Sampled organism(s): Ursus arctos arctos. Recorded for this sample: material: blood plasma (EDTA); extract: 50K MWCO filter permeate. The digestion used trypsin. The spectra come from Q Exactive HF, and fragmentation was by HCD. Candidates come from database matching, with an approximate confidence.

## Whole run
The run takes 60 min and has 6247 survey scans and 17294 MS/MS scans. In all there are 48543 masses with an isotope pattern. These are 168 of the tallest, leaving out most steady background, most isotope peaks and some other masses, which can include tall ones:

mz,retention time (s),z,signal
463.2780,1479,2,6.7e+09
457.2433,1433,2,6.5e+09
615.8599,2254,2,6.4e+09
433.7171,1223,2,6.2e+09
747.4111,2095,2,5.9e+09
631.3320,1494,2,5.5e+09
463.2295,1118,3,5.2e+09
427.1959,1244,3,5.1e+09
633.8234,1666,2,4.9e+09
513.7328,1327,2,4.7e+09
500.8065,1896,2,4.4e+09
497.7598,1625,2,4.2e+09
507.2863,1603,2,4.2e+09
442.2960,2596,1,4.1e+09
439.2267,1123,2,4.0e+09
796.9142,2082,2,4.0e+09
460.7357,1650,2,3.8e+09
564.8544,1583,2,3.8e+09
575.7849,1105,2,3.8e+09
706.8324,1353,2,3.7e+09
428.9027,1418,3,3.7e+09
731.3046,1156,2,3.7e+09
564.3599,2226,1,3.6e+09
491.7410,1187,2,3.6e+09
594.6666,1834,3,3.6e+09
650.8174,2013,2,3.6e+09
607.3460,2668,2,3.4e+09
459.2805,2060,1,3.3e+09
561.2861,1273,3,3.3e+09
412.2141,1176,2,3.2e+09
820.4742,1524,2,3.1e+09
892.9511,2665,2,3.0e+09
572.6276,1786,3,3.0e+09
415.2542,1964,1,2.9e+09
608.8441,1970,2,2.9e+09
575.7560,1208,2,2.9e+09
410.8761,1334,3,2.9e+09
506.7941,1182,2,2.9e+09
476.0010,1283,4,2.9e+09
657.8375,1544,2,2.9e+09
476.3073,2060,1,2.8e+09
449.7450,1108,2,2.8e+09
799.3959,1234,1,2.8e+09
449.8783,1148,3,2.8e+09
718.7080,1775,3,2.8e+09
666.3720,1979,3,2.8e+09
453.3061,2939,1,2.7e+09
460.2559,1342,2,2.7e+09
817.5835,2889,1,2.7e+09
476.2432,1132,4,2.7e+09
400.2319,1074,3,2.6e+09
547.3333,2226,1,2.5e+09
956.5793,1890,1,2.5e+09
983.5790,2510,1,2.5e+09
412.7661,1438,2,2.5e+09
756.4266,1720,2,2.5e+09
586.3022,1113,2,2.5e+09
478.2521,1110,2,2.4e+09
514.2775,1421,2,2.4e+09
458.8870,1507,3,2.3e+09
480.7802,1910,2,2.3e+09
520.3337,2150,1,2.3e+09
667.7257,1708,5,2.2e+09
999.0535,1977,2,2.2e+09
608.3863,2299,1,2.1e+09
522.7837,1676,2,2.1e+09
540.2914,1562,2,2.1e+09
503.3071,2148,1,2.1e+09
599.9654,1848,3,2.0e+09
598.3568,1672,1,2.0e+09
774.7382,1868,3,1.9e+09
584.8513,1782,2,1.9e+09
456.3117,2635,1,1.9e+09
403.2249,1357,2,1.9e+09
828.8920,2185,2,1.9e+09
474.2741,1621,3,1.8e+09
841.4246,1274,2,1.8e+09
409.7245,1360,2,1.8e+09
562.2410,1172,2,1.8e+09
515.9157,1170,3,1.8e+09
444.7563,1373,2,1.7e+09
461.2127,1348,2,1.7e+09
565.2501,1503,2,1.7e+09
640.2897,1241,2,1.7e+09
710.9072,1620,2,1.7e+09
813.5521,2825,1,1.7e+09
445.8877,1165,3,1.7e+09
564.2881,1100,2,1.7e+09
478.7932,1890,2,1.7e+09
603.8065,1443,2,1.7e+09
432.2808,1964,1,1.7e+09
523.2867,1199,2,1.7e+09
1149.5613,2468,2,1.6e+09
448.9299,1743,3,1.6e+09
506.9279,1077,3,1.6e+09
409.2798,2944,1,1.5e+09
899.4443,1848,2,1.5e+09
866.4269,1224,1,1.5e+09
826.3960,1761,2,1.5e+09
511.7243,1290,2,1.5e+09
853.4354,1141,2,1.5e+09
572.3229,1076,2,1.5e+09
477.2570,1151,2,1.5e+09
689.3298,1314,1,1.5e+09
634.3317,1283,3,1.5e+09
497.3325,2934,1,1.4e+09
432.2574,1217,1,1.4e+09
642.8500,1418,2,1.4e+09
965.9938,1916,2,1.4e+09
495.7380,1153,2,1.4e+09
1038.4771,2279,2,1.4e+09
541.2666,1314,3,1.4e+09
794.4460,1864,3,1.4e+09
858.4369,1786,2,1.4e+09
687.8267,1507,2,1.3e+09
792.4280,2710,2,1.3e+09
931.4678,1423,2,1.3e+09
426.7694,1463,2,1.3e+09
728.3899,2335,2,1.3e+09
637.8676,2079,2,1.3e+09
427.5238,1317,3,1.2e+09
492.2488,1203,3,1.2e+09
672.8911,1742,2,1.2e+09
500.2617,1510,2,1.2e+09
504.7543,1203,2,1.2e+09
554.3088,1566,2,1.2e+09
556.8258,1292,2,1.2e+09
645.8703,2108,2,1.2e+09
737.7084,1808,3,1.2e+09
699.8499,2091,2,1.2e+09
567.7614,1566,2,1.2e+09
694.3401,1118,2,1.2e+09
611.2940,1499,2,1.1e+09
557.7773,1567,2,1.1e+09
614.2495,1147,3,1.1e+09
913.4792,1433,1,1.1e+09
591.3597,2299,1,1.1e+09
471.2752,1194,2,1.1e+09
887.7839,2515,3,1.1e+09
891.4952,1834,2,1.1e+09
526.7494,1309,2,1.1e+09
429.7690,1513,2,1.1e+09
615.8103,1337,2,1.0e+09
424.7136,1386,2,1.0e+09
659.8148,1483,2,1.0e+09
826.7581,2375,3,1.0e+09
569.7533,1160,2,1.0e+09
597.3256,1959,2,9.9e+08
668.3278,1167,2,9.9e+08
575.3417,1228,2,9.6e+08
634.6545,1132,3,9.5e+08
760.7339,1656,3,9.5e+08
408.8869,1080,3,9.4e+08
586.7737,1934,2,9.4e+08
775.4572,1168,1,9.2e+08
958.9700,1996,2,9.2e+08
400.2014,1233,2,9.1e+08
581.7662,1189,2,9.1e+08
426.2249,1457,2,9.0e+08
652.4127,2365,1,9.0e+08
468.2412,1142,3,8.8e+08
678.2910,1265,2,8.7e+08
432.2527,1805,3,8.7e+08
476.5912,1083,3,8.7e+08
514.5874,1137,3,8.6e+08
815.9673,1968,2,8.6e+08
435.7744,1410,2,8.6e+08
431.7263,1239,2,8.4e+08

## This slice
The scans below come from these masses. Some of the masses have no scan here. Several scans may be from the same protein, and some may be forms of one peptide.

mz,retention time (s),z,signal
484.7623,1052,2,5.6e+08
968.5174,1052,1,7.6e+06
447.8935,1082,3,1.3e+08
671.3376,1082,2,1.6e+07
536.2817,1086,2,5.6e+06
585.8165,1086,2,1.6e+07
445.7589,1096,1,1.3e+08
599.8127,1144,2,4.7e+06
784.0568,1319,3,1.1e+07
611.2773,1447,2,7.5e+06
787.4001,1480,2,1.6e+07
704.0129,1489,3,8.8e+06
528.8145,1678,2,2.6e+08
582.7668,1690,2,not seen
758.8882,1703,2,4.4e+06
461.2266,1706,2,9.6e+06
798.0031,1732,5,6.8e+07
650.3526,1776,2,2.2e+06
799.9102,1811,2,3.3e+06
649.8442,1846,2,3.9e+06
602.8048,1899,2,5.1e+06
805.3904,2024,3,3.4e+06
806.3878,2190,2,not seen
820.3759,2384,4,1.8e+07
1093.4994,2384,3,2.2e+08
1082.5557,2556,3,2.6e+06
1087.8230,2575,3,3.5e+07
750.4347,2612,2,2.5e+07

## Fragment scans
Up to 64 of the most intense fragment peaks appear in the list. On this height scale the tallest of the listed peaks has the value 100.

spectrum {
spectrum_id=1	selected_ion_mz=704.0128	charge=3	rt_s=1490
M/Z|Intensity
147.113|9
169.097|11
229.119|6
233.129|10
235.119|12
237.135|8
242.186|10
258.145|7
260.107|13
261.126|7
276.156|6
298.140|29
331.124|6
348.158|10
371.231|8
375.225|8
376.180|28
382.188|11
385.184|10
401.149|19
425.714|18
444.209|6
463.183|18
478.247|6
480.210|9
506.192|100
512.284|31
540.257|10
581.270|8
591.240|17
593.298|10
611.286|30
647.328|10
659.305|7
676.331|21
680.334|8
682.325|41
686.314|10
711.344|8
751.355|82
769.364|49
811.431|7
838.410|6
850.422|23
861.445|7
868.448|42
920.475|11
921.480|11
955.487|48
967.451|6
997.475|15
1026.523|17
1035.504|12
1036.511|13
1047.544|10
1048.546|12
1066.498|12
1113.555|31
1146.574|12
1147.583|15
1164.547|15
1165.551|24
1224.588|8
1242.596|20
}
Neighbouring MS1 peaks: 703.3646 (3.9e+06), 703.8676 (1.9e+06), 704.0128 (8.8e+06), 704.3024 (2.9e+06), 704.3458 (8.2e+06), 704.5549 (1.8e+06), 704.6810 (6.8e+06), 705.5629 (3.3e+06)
Peak identities: y1 +K = 147.11, y2 +E = 276.16, y3 +V = 375.23, y4 +H = 512.28, y7 +EAV = 811.43, y9 +SG = 955.49, y9++ = 478.25, y10 +A = 1026.52, y11 +S = 1113.56, b2 +(+26)-HA = 235.12, b3 +F = 382.19, b5 +TG = 540.26, b8 +AAS = 769.36, b8++ = 385.18, b10 +VE = 997.48, y2-H2O = 258.15, b8-H2O = 751.36, b8-H2O++ = 376.18, b9-H2O = 850.42, b9-H2O++ = 425.71, b11-H2O = 1066.50, int VE = 229.12, int VH = 237.14
Potential peptides:
1) (+26)-HAFTGAASVESASGEAVHVEK	0.85

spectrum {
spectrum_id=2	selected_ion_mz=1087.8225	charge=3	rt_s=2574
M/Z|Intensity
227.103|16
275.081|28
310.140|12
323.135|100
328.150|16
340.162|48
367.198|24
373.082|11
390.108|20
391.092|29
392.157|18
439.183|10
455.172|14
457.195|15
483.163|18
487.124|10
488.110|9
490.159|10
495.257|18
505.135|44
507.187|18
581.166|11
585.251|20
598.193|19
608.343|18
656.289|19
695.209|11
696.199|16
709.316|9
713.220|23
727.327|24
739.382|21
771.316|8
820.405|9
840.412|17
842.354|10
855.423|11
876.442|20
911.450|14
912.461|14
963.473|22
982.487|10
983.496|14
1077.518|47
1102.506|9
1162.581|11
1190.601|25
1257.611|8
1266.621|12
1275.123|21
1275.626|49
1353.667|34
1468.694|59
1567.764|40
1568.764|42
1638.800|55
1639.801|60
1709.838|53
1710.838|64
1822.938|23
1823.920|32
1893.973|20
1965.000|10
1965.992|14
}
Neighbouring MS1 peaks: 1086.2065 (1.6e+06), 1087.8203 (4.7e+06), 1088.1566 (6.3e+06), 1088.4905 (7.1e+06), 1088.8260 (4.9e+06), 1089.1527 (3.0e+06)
Peak identities: y3 +GYK = 367.20, y4 +Q = 495.26, y5 +L = 608.34, y6 +M = 739.38, y7 +H = 876.44, y8 +S = 963.47, y9 +N = 1077.52, y10 +I = 1190.60, y11 +Y = 1353.67, y12 +D = 1468.69, y13 +V = 1567.76, y14 +A = 1638.80, y15 +A = 1709.84, y15++ = 855.42, y17 +AL = 1893.97, y18 +A = 1965.00, y23++ = 1275.12, b3 +(pyro)-QPN = 323.14, b4 +C(cam) = 483.16, b5 +D = 598.19, b6 +D = 713.22, y23-NH3++ = 1266.62, b5-NH3 = 581.17, b6-H2O = 695.21, b6-NH3 = 696.20, a4 = 455.17, int PE = 227.10, int NC(cam) = 275.08, int PET-H2O = 310.14, int PET = 328.15, int NC(cam)D = 390.11, int C(cam)DD = 391.09, int PETE = 457.20, int NC(cam)DD = 505.14, int PETEQ = 585.25, int PETEQA = 656.29, y23++ 13C = 1275.63, y13 13C = 1568.76, y14 13C = 1639.80, y15 13C = 1710.84, y18 13C = 1965.99
Potential peptides:
1) (pyro)-QPNC(cam)DDPETEQAALAAVDYINSHMLQGYK	0.99

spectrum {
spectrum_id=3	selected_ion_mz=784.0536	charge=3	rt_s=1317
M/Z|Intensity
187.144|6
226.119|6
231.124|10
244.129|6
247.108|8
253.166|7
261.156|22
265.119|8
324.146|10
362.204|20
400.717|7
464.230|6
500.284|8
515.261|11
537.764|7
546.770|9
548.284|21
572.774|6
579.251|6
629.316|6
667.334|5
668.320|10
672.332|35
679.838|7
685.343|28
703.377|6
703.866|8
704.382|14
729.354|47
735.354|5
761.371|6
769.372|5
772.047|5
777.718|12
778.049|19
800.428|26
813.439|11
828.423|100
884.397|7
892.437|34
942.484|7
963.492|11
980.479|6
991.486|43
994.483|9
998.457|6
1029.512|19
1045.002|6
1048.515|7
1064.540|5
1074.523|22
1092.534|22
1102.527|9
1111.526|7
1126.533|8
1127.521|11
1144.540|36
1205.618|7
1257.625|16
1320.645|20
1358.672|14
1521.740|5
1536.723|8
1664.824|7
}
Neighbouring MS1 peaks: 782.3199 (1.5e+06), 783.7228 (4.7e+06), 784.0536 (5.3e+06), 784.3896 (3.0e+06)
Peak identities: none made
Potential peptides: unidentified

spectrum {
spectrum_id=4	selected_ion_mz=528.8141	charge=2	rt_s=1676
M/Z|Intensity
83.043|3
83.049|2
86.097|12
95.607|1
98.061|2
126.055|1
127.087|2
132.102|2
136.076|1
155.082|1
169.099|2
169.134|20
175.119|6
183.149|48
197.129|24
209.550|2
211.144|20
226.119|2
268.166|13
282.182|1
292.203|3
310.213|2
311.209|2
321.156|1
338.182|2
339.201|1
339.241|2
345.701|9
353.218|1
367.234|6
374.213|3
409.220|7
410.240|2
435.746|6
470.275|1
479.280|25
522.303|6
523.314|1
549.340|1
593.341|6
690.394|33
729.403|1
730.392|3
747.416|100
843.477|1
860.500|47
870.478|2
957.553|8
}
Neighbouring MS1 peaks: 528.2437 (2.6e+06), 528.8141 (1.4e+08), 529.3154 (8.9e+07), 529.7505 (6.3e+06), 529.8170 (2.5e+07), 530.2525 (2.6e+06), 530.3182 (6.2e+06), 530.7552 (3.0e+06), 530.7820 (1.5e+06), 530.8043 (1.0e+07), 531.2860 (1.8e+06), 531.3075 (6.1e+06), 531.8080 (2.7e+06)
Peak identities: y1 +R = 175.12, y2 +Y = 338.18, y3 +A = 409.22, y4 +L = 522.30, y5 +A = 593.34, y6 +P = 690.39, y6++ = 345.70, y7 +G = 747.42, y7++ = 374.21, y8 +L = 860.50, y9 +P = 957.55, y9++ = 479.28, b2 +VP = 197.13, b3 +L = 310.21, b4 +G = 367.23, y2-NH3 = 321.16, y7-NH3 = 730.39, y8-NH3 = 843.48, b3-H2O = 292.20, a2 = 169.13, a4 = 339.24, int GP-CO = 127.09, int GP = 155.08, int PA = 169.10, int PL-CO = 183.15, int PL = 211.14, int GPA = 226.12, int PLG = 268.17, int PAL = 282.18, int LGPA = 339.20, int PALA = 353.22, int PLGPAL = 549.34, L/I immonium = 86.10, Y immonium = 136.08
Potential peptides:
1) VPLGPALAYR	0.99

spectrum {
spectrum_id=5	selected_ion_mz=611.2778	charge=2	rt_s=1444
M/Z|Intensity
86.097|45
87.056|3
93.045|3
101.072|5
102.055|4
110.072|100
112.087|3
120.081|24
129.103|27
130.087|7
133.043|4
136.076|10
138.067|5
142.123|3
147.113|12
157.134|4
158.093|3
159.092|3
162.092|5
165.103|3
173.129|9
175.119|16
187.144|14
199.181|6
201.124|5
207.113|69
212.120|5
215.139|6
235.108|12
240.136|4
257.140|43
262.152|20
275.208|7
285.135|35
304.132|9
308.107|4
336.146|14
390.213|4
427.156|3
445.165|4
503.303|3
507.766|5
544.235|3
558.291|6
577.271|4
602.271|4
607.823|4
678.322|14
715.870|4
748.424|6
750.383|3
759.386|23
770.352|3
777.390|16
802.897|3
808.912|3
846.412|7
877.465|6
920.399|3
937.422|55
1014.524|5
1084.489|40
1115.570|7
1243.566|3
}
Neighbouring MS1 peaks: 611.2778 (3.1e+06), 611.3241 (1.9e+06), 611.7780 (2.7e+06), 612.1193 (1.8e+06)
Peak identities: y1 +R = 175.12, y2 +S = 262.15, y4 +WE = 577.27, y5 +T = 678.32, y6 +V = 777.39, y7 +C(cam) = 937.42, y8 +F = 1084.49, b2 +HF = 285.14, b3 +C(cam) = 445.17, b4 +V = 544.24, y1-NH3 = 158.09, y6-H2O = 759.39, y7-NH3 = 920.40, b3-H2O = 427.16, a2 = 257.14, parent-H2O++ = 602.27, int VT-CO = 173.13, int VT = 201.12, int FC(cam) = 308.11, E immonium = 102.06, H immonium = 110.07, R-NH3 immonium = 112.09, F immonium = 120.08, C(cam) immonium = 133.04, W immonium = 159.09
Potential peptides:
1) HFC(cam)VTWESR	0.99

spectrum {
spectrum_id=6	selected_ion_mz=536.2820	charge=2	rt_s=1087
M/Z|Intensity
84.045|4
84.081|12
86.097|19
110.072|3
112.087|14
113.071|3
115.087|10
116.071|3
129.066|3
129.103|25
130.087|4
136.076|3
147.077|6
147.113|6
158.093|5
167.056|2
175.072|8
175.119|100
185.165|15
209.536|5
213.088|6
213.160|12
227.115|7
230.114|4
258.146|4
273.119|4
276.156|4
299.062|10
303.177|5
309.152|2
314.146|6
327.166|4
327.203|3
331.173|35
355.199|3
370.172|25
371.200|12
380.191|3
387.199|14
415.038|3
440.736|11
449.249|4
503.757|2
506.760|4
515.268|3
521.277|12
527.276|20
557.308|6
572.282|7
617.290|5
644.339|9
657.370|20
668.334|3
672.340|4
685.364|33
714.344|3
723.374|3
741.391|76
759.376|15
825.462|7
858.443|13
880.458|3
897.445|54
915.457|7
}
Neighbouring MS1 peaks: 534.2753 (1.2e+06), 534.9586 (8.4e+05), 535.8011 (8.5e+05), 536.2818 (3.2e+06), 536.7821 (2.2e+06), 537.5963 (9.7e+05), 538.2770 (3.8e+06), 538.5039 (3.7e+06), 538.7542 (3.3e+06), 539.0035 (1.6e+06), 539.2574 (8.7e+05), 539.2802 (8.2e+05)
Peak identities: y1 +R = 175.12, y3 +PD = 387.20, y5 +GI = 557.31, y6 +S = 644.34, y7 +P = 741.39, y7++ = 371.20, y8++ +R = 449.25, b2 +SS = 175.07, b3 +R = 331.17, b6 +PSG = 572.28, b7 +I = 685.36, b9 +PD = 897.45, y1-NH3 = 158.09, y2-NH3 = 273.12, y3-NH3 = 370.17, y7-H2O = 723.37, y8-NH3 = 880.46, y8-NH3++ = 440.74, b3-NH3 = 314.15, b7-NH3 = 668.33, a2 = 147.08, a3 = 303.18, a7 = 657.37, parent-H2O++ = 527.28, int PD = 213.09, int SGI = 258.15, int PSGI = 355.20, L/I immonium = 86.10, R-NH3 immonium = 112.09
Potential peptides:
1) SSRPSGIPDR	0.99

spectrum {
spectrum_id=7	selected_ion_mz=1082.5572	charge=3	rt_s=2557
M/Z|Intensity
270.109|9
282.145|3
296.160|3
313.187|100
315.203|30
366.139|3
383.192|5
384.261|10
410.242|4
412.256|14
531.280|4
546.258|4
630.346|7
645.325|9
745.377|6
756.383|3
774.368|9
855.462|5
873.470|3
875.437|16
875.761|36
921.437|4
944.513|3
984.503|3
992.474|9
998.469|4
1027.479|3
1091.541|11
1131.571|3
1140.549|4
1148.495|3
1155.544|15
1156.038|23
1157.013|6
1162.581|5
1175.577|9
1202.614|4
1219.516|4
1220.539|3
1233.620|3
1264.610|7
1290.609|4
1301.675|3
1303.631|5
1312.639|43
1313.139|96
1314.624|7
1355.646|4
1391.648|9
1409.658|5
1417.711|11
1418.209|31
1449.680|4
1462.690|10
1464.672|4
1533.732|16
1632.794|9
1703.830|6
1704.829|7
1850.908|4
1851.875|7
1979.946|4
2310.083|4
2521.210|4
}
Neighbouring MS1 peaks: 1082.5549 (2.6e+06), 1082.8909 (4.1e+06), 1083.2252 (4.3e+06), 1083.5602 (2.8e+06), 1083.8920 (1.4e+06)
Peak identities: y3 +PAK = 315.20, y5 +TD = 531.28, y6 +V = 630.35, y7 +D = 745.38, y8 +K = 873.47, y9 +A = 944.51, y11 +C(cam)A = 1175.58, y12 +D = 1290.61, y13 +T = 1391.65, y14 +A = 1462.69, y15 +A = 1533.73, y16 +V = 1632.79, y17 +A = 1703.83, y18 +F = 1850.91, y19 +E = 1979.95, y25++ = 1312.64, y27++ +PL = 1417.71, b3 +AQL = 313.19, b4 +V = 412.26, y8-H2O = 855.46, y25-H2O++ = 1303.63, b3-NH3 = 296.16, a4 = 384.26, int PPS = 282.15, int PPST = 383.19, int PPSTY = 546.26, int PPSTYV = 645.33, y25++ 13C = 1313.14, y27++ 13C = 1418.21, y17 13C = 1704.83
Potential peptides:
1) AQLVPLPPSTYVEFAVAATDC(cam)AAKDVTDPAK	0.99

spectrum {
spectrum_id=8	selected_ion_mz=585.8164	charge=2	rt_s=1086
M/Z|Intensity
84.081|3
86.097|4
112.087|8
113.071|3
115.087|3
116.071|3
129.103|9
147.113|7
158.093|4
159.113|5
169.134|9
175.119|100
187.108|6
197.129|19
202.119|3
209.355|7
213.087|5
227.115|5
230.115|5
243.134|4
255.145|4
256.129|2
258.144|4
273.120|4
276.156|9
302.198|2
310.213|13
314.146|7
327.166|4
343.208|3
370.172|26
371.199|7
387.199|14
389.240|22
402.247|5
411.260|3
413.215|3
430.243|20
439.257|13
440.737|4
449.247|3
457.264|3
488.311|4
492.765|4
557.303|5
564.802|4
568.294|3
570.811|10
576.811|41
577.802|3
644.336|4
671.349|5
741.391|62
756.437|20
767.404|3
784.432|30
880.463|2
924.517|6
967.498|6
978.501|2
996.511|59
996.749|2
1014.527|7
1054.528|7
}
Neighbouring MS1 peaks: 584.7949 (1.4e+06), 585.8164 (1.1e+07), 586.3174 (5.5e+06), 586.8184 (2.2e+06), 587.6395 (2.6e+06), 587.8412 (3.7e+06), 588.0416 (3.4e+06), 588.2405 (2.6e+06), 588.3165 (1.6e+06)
Compared with scan 6, this peptide measures about 99.07 Da heavier. The two peak together, so the shorter may have broken off the longer in the ion source. The peaks in common include that scan's y1, y3, y5, y6, y7, y7++ and y8++. Moved by the same mass: scan 6's b3 to 430.24 (b4 here), b6 to 671.35 (b7 here), b7 to 784.43 (b8 here), b9 to 996.51 (b10 here).
Peak identities: y1 +R = 175.12, y3 +PD = 387.20, y5 +GI = 557.30, y6 +S = 644.34, y7 +P = 741.39, y7++ = 371.20, y8++ +R = 449.25, y9++ +S = 492.77, b2 +VS = 187.11, b4 +SR = 430.24, b7 +PSG = 671.35, b8 +I = 784.43, b10 +PD = 996.51, y1-NH3 = 158.09, y2-NH3 = 273.12, y3-NH3 = 370.17, y8-NH3 = 880.46, y8-NH3++ = 440.74, y9-NH3 = 967.50, y10-NH3 = 1054.53, b3-H2O = 256.13, b4-NH3 = 413.22, b5-H2O++ = 255.15, b8-NH3 = 767.40, b10-H2O = 978.50, a2 = 159.11, a4 = 402.25, a8 = 756.44, parent-H2O++ = 576.81, int PD = 213.09, int SGI = 258.14, L/I immonium = 86.10, R-NH3 immonium = 112.09
Potential peptides:
1) VSSRPSGIPDR	0.99

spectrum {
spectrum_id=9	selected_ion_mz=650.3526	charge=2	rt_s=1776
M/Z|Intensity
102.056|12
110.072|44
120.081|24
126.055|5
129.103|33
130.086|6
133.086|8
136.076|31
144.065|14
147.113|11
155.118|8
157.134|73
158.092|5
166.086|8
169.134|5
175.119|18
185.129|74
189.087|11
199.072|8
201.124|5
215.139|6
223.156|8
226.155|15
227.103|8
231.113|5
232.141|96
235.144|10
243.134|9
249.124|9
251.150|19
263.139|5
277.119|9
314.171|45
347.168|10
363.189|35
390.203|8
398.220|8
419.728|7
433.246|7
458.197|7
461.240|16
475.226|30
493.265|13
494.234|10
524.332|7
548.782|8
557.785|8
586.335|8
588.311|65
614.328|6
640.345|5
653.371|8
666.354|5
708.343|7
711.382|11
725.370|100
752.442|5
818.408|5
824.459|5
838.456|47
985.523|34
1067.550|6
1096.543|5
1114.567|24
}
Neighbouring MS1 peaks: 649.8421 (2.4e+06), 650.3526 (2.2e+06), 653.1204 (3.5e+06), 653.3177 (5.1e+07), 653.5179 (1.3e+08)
Peak identities: y1 +R = 175.12, y2 +G = 232.14, y3 +D = 347.17, y4 +Q = 475.23, y5 +L = 588.31, y6 +H = 725.37, y6++ = 363.19, y7 +L = 838.46, y7++ = 419.73, y8 +F = 985.52, y8++ = 493.27, y9 +E = 1114.57, y9++ = 557.79, y10++ +L = 614.33, b2 +AL = 185.13, b3 +E = 314.17, b4 +F = 461.24, b6 +LH = 711.38, b9 +LQD = 1067.55, y1-NH3 = 158.09, y4-NH3 = 458.20, y6-NH3 = 708.34, y9-H2O++ = 548.78, a2 = 157.13, a4 = 433.25, int LE-CO = 215.14, int LH-CO = 223.16, int LE = 243.13, int EF-CO = 249.12, int LH = 251.15, int EF = 277.12, int LEF = 390.20, int FLH = 398.22, int HLQD = 494.23, E immonium = 102.06, H immonium = 110.07, F immonium = 120.08
Potential peptides:
1) ALEFLHLQDGR as its M+1 isotope	0.90

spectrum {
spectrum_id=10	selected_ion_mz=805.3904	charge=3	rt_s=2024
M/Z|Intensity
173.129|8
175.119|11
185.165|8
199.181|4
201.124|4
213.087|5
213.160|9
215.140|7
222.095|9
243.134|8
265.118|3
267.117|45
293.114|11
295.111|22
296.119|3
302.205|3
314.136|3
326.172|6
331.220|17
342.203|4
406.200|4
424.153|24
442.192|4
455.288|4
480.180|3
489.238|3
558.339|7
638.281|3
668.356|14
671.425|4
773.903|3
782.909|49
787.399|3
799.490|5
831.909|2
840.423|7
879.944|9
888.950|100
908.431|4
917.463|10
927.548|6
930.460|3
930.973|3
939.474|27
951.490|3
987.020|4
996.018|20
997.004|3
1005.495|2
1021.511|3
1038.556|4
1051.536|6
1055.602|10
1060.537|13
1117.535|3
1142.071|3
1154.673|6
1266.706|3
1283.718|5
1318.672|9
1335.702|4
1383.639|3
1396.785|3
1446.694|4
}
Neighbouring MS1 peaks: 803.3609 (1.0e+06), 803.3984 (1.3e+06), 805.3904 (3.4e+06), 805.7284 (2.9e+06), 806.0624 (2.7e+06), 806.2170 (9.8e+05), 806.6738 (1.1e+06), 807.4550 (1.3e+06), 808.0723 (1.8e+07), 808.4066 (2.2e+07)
Peak identities: y1 +R = 175.12, y2 +R = 331.22, y12 = 1335.70, y12++ = 668.36, y14++ +TQ = 782.91, y15++ +D = 840.42, y16++ +P = 888.95, y17++ +T = 939.47, y18++ +L = 996.02, y19++ +E = 1060.54, y20++ +Y = 1142.07, b2 +MY = 295.11, b3 +E = 424.15, b5 +LT = 638.28, y4-H2O++ = 243.13, y8-NH3 = 908.43, y9-NH3 = 1021.51, y12-NH3 = 1318.67, y14-H2O++ = 773.90, y15-NH3++ = 831.91, y16-H2O++ = 879.94, y17-H2O++ = 930.46, y19-H2O++ = 1051.54, a2 = 267.12, int SL-CO = 173.13, int SL = 201.12, int PD = 213.09, int LT = 215.14, int YE-CO = 265.12, int YE = 293.11, int TPD = 314.14, int YEL = 406.20, int PDTQ = 442.19
Potential peptides:
1) MYELTPDTQPSLLSTFSGDRR	0.90

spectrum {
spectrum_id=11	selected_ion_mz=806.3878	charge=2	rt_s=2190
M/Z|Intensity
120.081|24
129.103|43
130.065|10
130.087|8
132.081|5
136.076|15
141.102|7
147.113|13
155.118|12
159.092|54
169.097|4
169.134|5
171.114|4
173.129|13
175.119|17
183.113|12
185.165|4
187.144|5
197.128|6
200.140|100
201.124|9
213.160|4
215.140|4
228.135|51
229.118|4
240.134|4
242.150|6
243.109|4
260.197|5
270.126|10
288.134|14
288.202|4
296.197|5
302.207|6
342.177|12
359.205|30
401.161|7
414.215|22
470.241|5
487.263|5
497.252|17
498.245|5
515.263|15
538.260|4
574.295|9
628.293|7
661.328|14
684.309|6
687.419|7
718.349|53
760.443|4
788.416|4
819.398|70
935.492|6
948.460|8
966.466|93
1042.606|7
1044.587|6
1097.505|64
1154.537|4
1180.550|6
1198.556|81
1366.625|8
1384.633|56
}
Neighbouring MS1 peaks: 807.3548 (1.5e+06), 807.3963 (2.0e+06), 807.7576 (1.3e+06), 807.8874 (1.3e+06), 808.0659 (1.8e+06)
Peak identities: y1 +R = 175.12, y3 +PS = 359.21, y4 +Q = 487.26, y5 +S = 574.30, y6 +S = 661.33, y7 +G = 718.35, y8 +T = 819.40, y9 +F = 966.47, y10 +M = 1097.51, y11 +T = 1198.56, y12 +W = 1384.63, b2 +NI = 228.14, b3 +W = 414.22, b4 +T = 515.26, y3-NH3 = 342.18, y4-NH3 = 470.24, y9-H2O = 948.46, y11-H2O = 1180.55, y12-H2O = 1366.63, y12-NH3++ = 684.31, b4-H2O = 497.25, b5-H2O = 628.29, a2 = 200.14, int WT-H2O = 270.13, int WT = 288.13, F immonium = 120.08, W immonium = 159.09
Potential peptides:
1) NIWTMFTGSSQPSR	0.99

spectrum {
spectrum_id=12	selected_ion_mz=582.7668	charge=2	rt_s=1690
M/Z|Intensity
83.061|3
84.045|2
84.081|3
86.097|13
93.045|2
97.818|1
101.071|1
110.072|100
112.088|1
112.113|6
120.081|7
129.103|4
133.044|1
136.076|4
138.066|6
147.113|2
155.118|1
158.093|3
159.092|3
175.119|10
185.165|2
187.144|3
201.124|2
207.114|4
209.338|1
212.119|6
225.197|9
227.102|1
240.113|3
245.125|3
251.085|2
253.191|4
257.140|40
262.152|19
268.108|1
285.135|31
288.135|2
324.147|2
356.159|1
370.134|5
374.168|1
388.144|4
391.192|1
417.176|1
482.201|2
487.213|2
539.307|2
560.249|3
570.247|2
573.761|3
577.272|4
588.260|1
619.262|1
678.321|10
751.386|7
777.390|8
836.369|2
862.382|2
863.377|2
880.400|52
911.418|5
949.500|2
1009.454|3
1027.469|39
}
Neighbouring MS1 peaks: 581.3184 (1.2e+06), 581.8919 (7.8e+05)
Relative to scan 5, this peptide measures about 57.02 Da lighter. Recurring here: scan 5's b2, y1, y2, y4, y5 and y6. Moved by the same mass: scan 5's b3 to 388.14, b4 to 487.21, y7 to 880.40, y8 to 1027.47.
Peak identities: y1 +R = 175.12, y2 +S = 262.15, y3 +E = 391.19, y4 +W = 577.27, y5 +T = 678.32, y6 +V = 777.39, y7 +C = 880.40, y8 +F = 1027.47, b2 +HF = 285.14, b3 +C = 388.14, b4 +V = 487.21, b5 +T = 588.26, y1-NH3 = 158.09, y2-NH3 = 245.13, y3-NH3 = 374.17, y4-NH3 = 560.25, y7-H2O = 862.38, y7-NH3 = 863.38, y8-H2O = 1009.45, b3-H2O = 370.13, b5-H2O = 570.25, a2 = 257.14, parent-H2O++ = 573.76, int VT = 201.12, int FC = 251.09, int TW = 288.14, int TWE = 417.18, E-H2O immonium = 84.05, H immonium = 110.07, R-NH3 immonium = 112.09, F immonium = 120.08, W immonium = 159.09
Potential peptides:
1) HFCVTWESR	0.99

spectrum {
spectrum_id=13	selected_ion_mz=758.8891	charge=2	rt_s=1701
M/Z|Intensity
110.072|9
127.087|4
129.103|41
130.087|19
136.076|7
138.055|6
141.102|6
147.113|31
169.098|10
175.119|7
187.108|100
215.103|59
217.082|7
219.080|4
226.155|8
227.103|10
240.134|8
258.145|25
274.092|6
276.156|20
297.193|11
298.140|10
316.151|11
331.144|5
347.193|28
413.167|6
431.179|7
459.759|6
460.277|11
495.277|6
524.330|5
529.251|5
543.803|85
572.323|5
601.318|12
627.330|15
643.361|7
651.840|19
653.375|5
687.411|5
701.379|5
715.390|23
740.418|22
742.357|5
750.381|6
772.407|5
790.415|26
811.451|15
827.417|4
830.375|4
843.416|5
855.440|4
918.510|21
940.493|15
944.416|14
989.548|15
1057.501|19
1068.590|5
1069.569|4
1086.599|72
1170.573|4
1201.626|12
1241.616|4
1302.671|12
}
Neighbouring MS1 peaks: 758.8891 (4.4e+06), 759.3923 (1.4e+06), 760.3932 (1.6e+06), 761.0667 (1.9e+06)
Peak identities: y1 +K = 147.11, y2 +E = 276.16, y3 +A = 347.19, y4 +L = 460.28, y6 +NL = 687.41, y7 +C = 790.42, y8 +K = 918.51, y8++ = 459.76, y9 +A = 989.55, y9++ = 495.28, y10 +P = 1086.60, y10++ = 543.80, y11 +D = 1201.63, y11++ = 601.32, y12 +T = 1302.67, y12++ = 651.84, y13++ +V = 701.38, b2 +DV = 215.10, b3 +T = 316.15, b4 +D = 431.18, b8 = 830.38, b9 +N = 944.42, b10 +L = 1057.50, b10++ = 529.25, b12 +LA = 1241.62, y1-H2O = 129.10, y1-NH3 = 130.09, y2-H2O = 258.15, y7-H2O = 772.41, y10-H2O = 1068.59, y10-NH3 = 1069.57, b3-H2O = 298.14, b4-H2O = 413.17, a2 = 187.11, parent-NH3++ = 750.38, int PA-CO = 141.10, int PA = 169.10, int TD = 217.08, int PAK = 297.19, int CNL = 331.14, int PAKCNL = 627.33
Potential peptides:
1) DVTDPAKCNLLAEK	0.99

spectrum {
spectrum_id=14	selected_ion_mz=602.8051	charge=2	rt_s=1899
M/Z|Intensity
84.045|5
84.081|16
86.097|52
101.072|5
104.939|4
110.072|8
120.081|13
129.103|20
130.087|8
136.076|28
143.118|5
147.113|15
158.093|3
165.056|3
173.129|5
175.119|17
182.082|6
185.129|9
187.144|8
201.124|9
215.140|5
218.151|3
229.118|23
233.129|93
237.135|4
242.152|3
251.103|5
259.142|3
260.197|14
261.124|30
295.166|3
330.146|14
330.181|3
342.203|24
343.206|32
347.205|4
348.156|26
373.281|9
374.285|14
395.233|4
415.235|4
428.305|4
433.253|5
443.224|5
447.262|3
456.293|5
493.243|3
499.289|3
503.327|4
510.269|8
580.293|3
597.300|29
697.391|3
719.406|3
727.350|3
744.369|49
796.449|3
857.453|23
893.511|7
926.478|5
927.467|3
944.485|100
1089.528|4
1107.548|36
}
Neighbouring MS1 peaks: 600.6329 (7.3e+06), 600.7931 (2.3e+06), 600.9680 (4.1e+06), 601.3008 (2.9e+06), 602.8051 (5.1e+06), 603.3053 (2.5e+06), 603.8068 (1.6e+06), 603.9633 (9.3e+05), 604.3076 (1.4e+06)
Peak identities: y1 +R = 175.12, y3 +AT = 347.21, y4 +Y = 510.27, y5 +S = 597.30, y6 +F = 744.37, y7 +L = 857.45, y8 +S = 944.49, y9 +Y = 1107.55, b2 +PY = 261.12, b3 +S = 348.16, y1-NH3 = 158.09, y2-NH3 = 259.14, y3-NH3 = 330.18, y4-NH3 = 493.24, y8-H2O = 926.48, y8-NH3 = 927.47, y9-H2O = 1089.53, b3-H2O = 330.15, a2 = 233.13, int SL-CO = 173.13, int SL = 201.12, int YS = 251.10, L/I immonium = 86.10, F immonium = 120.08, Y immonium = 136.08
Potential peptides:
1) PYSLFSYATR	0.99

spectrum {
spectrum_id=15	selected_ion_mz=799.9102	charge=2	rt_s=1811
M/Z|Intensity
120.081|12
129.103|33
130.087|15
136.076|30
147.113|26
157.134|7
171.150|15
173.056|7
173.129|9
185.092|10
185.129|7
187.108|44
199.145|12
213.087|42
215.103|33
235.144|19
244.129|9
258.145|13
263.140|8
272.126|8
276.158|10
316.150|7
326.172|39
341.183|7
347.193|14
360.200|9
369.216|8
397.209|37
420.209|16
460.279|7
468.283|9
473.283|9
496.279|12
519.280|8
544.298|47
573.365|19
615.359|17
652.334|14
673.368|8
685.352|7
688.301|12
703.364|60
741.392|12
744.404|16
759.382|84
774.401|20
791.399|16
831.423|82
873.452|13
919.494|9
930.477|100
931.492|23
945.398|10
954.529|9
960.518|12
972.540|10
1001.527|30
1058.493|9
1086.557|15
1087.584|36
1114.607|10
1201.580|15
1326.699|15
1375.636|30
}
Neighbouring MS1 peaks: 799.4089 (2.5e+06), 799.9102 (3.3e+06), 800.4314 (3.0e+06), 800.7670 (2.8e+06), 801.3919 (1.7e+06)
Peak identities: y1 +K = 147.11, y2 +E = 276.16, y4 +GS = 420.21, y5 +V = 519.28, y7 +PS = 703.36, y8 +A = 774.40, y9 +G = 831.42, y11 +AV = 1001.53, y12 +L = 1114.61, y14 +PD = 1326.70, b2 +DG = 173.06, b3 +V = 272.13, y1-H2O = 129.10, y1-NH3 = 130.09, y2-H2O = 258.15, y7-H2O = 685.35, a3 = 244.13, int PDL = 326.17, int PSVG = 341.18, int PDLA = 397.21, int PDLAV = 496.28
Potential peptides:
1) DGVPDLAVGAPSVGSEK as its M+1 isotope	0.99

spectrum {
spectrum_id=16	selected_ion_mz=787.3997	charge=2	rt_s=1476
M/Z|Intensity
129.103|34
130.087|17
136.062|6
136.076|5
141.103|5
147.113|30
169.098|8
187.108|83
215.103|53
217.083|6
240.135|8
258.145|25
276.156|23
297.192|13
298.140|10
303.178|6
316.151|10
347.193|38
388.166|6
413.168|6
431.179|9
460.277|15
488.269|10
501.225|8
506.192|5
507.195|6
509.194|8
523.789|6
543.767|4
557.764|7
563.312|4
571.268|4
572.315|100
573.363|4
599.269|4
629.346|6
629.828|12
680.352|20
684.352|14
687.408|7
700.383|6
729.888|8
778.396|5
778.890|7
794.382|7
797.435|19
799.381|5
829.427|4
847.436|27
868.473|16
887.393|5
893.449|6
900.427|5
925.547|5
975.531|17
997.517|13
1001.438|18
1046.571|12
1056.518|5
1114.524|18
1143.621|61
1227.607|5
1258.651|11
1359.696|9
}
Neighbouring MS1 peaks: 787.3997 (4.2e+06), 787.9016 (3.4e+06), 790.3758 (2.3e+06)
Relative to scan 13, the neutral mass is about 57.02 Da heavier. The peaks in common include scan 13's b2, b3, b4, y1, y2, y3, y4 and y6. Moved by the same mass, divided by the ion's charge: scan 13's b8 to 887.39, b9 to 1001.44, b10 to 1114.52, b10++ to 557.76, y7 to 847.44.
Peak identities: y1 +K = 147.11, y2 +E = 276.16, y3 +A = 347.19, y4 +L = 460.28, y5 +L = 573.36, y6 +N = 687.41, y7 +C(cam) = 847.44, y8 +K = 975.53, y8++ = 488.27, y9 +A = 1046.57, y9++ = 523.79, y10 +P = 1143.62, y10++ = 572.32, y11 +D = 1258.65, y11++ = 629.83, y12 +T = 1359.70, y12++ = 680.35, y13++ +V = 729.89, b2 +DV = 215.10, b3 +T = 316.15, b4 +D = 431.18, b6 +PA = 599.27, b8 +KC(cam) = 887.39, b9 +N = 1001.44, b9++ = 501.23, b10 +L = 1114.52, b10++ = 557.76, b11 +L = 1227.61, y1-H2O = 129.10, y1-NH3 = 130.09, y2-H2O = 258.15, y7-H2O = 829.43, y10-H2O++ = 563.31, b3-H2O = 298.14, b4-H2O = 413.17, a2 = 187.11, parent-H2O++ = 778.40, parent-NH3++ = 778.89, int PA-CO = 141.10, int PA = 169.10, int TD = 217.08, int PAK = 297.19, int C(cam)NL = 388.17, int PAKC(cam)N = 571.27, int PAKC(cam)NL = 684.35
Potential peptides:
1) DVTDPAKC(cam)NLLAEK	0.99

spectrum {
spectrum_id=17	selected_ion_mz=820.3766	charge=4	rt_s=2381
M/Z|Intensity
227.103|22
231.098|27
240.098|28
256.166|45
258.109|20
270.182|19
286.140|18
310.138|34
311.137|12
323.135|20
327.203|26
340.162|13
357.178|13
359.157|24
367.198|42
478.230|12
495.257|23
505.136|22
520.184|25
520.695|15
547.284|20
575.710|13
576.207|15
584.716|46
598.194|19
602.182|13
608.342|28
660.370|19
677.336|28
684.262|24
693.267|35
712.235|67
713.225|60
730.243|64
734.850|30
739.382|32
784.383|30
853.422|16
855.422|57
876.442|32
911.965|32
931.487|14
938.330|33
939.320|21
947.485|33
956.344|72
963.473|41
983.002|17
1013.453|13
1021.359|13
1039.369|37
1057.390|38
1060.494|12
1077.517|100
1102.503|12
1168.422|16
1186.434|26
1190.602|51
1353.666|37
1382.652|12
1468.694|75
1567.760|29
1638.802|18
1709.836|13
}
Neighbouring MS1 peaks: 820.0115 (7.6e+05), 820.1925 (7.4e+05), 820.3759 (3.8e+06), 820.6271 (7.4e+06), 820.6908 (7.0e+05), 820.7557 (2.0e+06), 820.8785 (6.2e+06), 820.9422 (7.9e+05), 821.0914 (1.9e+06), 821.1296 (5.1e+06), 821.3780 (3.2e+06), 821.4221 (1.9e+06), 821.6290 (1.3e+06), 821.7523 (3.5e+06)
Compared with scan 2, this peptide measures about 17.03 Da heavier. The peaks in common include that scan's y9, y10, y11, y12, y13, y14, y15 and y15++. Moved by the same mass: scan 2's b3 to 340.16, b6 to 730.24.
Peak identities: y3 +GYK = 367.20, y4 +Q = 495.26, y5 +L = 608.34, y6 +M = 739.38, y7 +H = 876.44, y8 +S = 963.47, y9 +N = 1077.52, y10 +I = 1190.60, y11 +Y = 1353.67, y11++ = 677.34, y12 +D = 1468.69, y12++ = 734.85, y13 +V = 1567.76, y13++ = 784.38, y14 +A = 1638.80, y15 +A = 1709.84, y15++ = 855.42, y16++ +L = 911.97, y17++ +A = 947.49, y18++ +A = 983.00, b3 +QPN = 340.16, b6 +C(cam)DD = 730.24, b8 +PE = 956.34, b9 +T = 1057.39, b10 +E = 1186.43, y4-NH3 = 478.23, y9-NH3 = 1060.49, b3-NH3 = 323.14, b5-NH3 = 598.19, b6-H2O = 712.24, b6-NH3 = 713.23, b8-H2O = 938.33, b8-NH3 = 939.32, b10-H2O = 1168.42, int PE = 227.10, int ET = 231.10, int EQ-H2O = 240.10, int AAL = 256.17, int EQ = 258.11, int AVD = 286.14, int AALA = 327.20, int AAVD = 357.18, int TEQ = 359.16, int NC(cam)DD = 505.14
Potential peptides:
1) QPNC(cam)DDPETEQAALAAVDYINSHMLQGYK	0.99

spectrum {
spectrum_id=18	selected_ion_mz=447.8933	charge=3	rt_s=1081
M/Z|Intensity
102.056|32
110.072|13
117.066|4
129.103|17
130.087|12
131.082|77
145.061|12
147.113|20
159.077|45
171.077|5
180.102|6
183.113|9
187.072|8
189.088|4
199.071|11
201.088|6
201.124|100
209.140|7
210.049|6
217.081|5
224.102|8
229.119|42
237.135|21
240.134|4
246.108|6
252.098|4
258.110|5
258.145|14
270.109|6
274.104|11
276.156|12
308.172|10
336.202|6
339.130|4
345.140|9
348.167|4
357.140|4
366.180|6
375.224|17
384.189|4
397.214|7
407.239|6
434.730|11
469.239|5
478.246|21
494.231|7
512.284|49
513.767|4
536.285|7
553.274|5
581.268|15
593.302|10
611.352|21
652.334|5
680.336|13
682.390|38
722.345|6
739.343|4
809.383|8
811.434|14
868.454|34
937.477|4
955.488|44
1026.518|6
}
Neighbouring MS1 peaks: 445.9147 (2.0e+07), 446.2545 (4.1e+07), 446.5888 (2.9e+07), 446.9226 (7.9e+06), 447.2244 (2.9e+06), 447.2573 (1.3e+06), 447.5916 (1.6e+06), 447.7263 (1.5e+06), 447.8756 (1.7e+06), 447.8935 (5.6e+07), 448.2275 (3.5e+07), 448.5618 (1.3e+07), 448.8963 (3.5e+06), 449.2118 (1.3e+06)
Against scan 1, the neutral mass is about 768.36 Da lighter. Shared peaks include scan 1's y1, y2, y3, y4, y7, y9, y9++ and y10. Moved by the same mass: scan 1's b10 to 229.12 (b2 here).
Peak identities: y1 +K = 147.11, y2 +E = 276.16, y3 +V = 375.22, y4 +H = 512.28, y5 +V = 611.35, y6 +A = 682.39, y7 +E = 811.43, y8 +G = 868.45, y8++ = 434.73, y9 +S = 955.49, y9++ = 478.25, y10 +A = 1026.52, y10++ = 513.77, b2 +VE = 229.12, y1-H2O = 129.10, y1-NH3 = 130.09, y2-H2O = 258.15, y7-H2O++ = 397.21, y9-H2O = 937.48, y9-H2O++ = 469.24, a2 = 201.12, int SG-CO = 117.07, int SA-CO = 131.08, int SG = 145.06, int SA = 159.08, int GE = 187.07, int ES-CO = 189.09, int ES-H2O = 199.07, int EA = 201.09, int VH-CO = 209.14, int ES = 217.08, int VH = 237.14, int SAS = 246.11, int GEA = 258.11, int SGE = 274.10, int AVH = 308.17, int VHV = 336.20, int ASGE = 345.14, int HVE-H2O = 348.17, int HVE = 366.18, int AVHV = 407.24, E immonium = 102.06, H immonium = 110.07
Potential peptides:
1) VESASGEAVHVEK	0.99

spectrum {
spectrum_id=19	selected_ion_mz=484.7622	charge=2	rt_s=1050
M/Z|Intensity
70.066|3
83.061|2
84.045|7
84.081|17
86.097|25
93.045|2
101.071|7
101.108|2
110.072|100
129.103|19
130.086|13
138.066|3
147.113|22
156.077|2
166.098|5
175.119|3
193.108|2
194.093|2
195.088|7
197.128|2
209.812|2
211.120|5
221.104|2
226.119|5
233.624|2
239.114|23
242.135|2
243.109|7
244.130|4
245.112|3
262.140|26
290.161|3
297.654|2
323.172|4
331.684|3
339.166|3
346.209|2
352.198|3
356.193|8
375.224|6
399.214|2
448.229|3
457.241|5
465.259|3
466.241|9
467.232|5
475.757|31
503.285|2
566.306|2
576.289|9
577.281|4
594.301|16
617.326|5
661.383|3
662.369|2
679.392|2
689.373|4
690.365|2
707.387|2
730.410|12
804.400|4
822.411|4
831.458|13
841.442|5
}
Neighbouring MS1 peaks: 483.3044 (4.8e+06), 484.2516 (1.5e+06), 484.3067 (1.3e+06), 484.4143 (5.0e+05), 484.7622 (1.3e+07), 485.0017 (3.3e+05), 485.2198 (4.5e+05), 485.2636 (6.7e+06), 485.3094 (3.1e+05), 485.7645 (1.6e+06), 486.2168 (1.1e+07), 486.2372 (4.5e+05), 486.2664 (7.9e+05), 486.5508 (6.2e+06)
Peak identities: y1 +K = 147.11, y2 +D = 262.14, y3 +I = 375.22, y4 +Q = 503.29, y5 +N = 617.33, y6 +L = 730.41, y7 +T = 831.46, b2 +HT = 239.11, b3 +L = 352.20, b4 +N = 466.24, b4++ = 233.62, b5 +Q = 594.30, b5++ = 297.65, b6 +I = 707.39, b7 +D = 822.41, y1-H2O = 129.10, y1-NH3 = 130.09, y2-H2O = 244.13, y2-NH3 = 245.11, b2-H2O = 221.10, b4-H2O = 448.23, b5-H2O = 576.29, b6-H2O = 689.37, b7-H2O = 804.40, a2 = 211.12, a5 = 566.31, a6 = 679.39, parent-H2O++ = 475.76, int NQ = 243.11, int LNQ = 356.19, int TLNQ = 457.24, Q-NH3 immonium = 84.05, K-NH3 immonium = 84.08, L/I immonium = 86.10, Q immonium = 101.07, K immonium = 101.11, H immonium = 110.07
Potential peptides:
1) HTLNQIDK	0.99

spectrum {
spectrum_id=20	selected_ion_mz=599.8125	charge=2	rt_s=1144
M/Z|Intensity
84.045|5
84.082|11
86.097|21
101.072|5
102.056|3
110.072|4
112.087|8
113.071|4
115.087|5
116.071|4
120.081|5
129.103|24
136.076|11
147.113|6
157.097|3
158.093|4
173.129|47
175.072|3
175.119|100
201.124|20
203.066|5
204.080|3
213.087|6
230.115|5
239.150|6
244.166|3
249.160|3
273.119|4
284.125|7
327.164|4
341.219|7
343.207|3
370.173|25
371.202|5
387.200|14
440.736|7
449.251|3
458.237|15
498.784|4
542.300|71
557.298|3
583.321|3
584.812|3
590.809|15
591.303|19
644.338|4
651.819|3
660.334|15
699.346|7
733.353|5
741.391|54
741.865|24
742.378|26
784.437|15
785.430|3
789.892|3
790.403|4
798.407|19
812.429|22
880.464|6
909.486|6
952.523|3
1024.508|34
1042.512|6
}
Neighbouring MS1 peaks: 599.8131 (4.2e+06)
Relative to scan 8, the neutral mass is about 27.99 Da heavier. Shared peaks include scan 8's y1, y3, y6, y7, y7++ and y8++. Shifted by that mass: scan 8's b4 to 458.24, b7 to 699.35, b8 to 812.43, b10 to 1024.51.
Peak identities: y1 +R = 175.12, y3 +PD = 387.20, y6 +SGI = 644.34, y7 +P = 741.39, y7++ = 371.20, y8++ +R = 449.25, b4 = 458.24, b7 +PSG = 699.35, b8 +I = 812.43, b9 +P = 909.49, b10 +D = 1024.51, y1-NH3 = 158.09, y2-NH3 = 273.12, y3-NH3 = 370.17, y8-NH3 = 880.46, y8-NH3++ = 440.74, b3-H2O = 284.13, a8 = 784.44, parent-H2O++ = 590.81, parent-NH3++ = 591.30, int SS = 175.07, int PD = 213.09, L/I immonium = 86.10, R-NH3 immonium = 112.09
Potential peptides:
1) (fo)-VSSRPSGIPDR	0.50
2) VSS(fo)RPSGIPDR	0.20
3) VS(fo)SRPSGIPDR	0.20

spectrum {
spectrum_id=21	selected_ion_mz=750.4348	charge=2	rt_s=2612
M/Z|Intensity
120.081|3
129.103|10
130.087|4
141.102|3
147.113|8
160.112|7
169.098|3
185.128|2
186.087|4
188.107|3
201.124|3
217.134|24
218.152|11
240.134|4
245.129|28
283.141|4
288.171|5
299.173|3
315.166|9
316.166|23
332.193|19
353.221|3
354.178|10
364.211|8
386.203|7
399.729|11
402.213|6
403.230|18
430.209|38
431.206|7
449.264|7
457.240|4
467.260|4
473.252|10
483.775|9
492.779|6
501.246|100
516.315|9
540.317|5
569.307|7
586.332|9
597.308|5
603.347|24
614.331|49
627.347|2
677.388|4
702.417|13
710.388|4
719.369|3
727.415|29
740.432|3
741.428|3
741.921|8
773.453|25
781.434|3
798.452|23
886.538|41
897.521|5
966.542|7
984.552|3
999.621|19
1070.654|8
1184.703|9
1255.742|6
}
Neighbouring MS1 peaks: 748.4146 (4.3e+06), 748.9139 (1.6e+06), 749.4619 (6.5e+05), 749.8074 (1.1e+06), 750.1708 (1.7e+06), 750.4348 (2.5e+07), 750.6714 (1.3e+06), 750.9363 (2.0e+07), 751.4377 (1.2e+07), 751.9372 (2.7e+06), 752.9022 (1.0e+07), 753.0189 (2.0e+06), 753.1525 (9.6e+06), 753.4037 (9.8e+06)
Peak identities: y1 +K = 147.11, y6 = 614.33, y7 +L = 727.42, y7++ = 364.21, y8 +A = 798.45, y8++ = 399.73, y9 +V = 897.52, y9++ = 449.26, b2 +AL = 185.13, b6 = 603.35, b7 +V = 702.42, b8 +A = 773.45, b9 +L = 886.54, y1-H2O = 129.10, y1-NH3 = 130.09, y6-NH3 = 597.31, y7-NH3 = 710.39, y8-NH3 = 781.43, parent-H2O++ = 741.43, parent-NH3++ = 741.92
Potential peptides:
1) ALLAYAVALAGNQPK	0.40

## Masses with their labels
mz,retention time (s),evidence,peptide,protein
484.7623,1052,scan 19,HTLNQIDK,AHSG
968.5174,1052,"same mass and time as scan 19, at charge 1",HTLNQIDK,AHSG
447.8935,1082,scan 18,VESASGEAVHVEK,AHSG
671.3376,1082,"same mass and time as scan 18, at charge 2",VESASGEAVHVEK,AHSG
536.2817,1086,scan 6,SSRPSGIPDR,Ig-like domain-containing protein (A0A452RJI3)
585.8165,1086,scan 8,VSSRPSGIPDR,Ig-like domain-containing protein (A0A452RJI3)
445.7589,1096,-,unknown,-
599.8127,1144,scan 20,(fo)-VSSRPSGIPDR (site uncertain),Ig-like domain-containing protein (A0A452RJI3)
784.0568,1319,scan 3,unknown,-
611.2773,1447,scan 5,HFC(cam)VTWESR,CRP
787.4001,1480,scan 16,DVTDPAKC(cam)NLLAEK,AHSG
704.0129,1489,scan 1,(+26)-HAFTGAASVESASGEAVHVEK,AHSG
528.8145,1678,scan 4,VPLGPALAYR,AHSG
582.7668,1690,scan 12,HFCVTWESR,CRP
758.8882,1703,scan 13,DVTDPAKCNLLAEK,AHSG
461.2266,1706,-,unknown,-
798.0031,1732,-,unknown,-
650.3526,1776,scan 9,ALEFLHLQDGR as its M+1 isotope,GPLD1
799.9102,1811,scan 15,DGVPDLAVGAPSVGSEK as its M+1 isotope,GPLD1
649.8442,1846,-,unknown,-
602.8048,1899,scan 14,PYSLFSYATR,CRP
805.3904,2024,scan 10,MYELTPDTQPSLLSTFSGDRR,GPLD1
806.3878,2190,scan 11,NIWTMFTGSSQPSR,GPLD1
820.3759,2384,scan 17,QPNC(cam)DDPETEQAALAAVDYINSHMLQGYK,AHSG
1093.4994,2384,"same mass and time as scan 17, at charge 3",QPNC(cam)DDPETEQAALAAVDYINSHMLQGYK,AHSG
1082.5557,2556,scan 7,AQLVPLPPSTYVEFAVAATDC(cam)AAKDVTDPAK,AHSG
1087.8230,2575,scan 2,(pyro)-QPNC(cam)DDPETEQAALAAVDYINSHMLQGYK,AHSG
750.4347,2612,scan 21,ALLAYAVALAGNQPK (only a guess),-

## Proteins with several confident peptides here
- Scans 1, 2, 4, 7, 13, 16, 17, 18 and 19: 7 peptides of Alpha-2-HS-glycoprotein (AHSG, A0A384D8Z2, Ursus maritimus). These scans cover residues 19-65, 188-225 and 315-335 of its 364 residues.
- Scans 5, 12 and 14: 2 peptides of Pentraxin family member (CRP, A0A452R8V7, Ursus americanus). These scans cover residues 65-74 and 112-120 of its 223 residues.
- Scans 6, 8 and 20: 2 peptides of Ig-like domain-containing protein (A0A452RJI3, Ursus americanus). These scans cover residues 72-82 of its 154 residues.
- Scans 9, 10, 11 and 15: 4 peptides of Phosphatidylinositol-glycan-specific phospholipase D (GPLD1, A0A8M1H189, Ursus maritimus). These scans cover residues 36-46, 349-362, 462-478 and 694-714 of its 840 residues.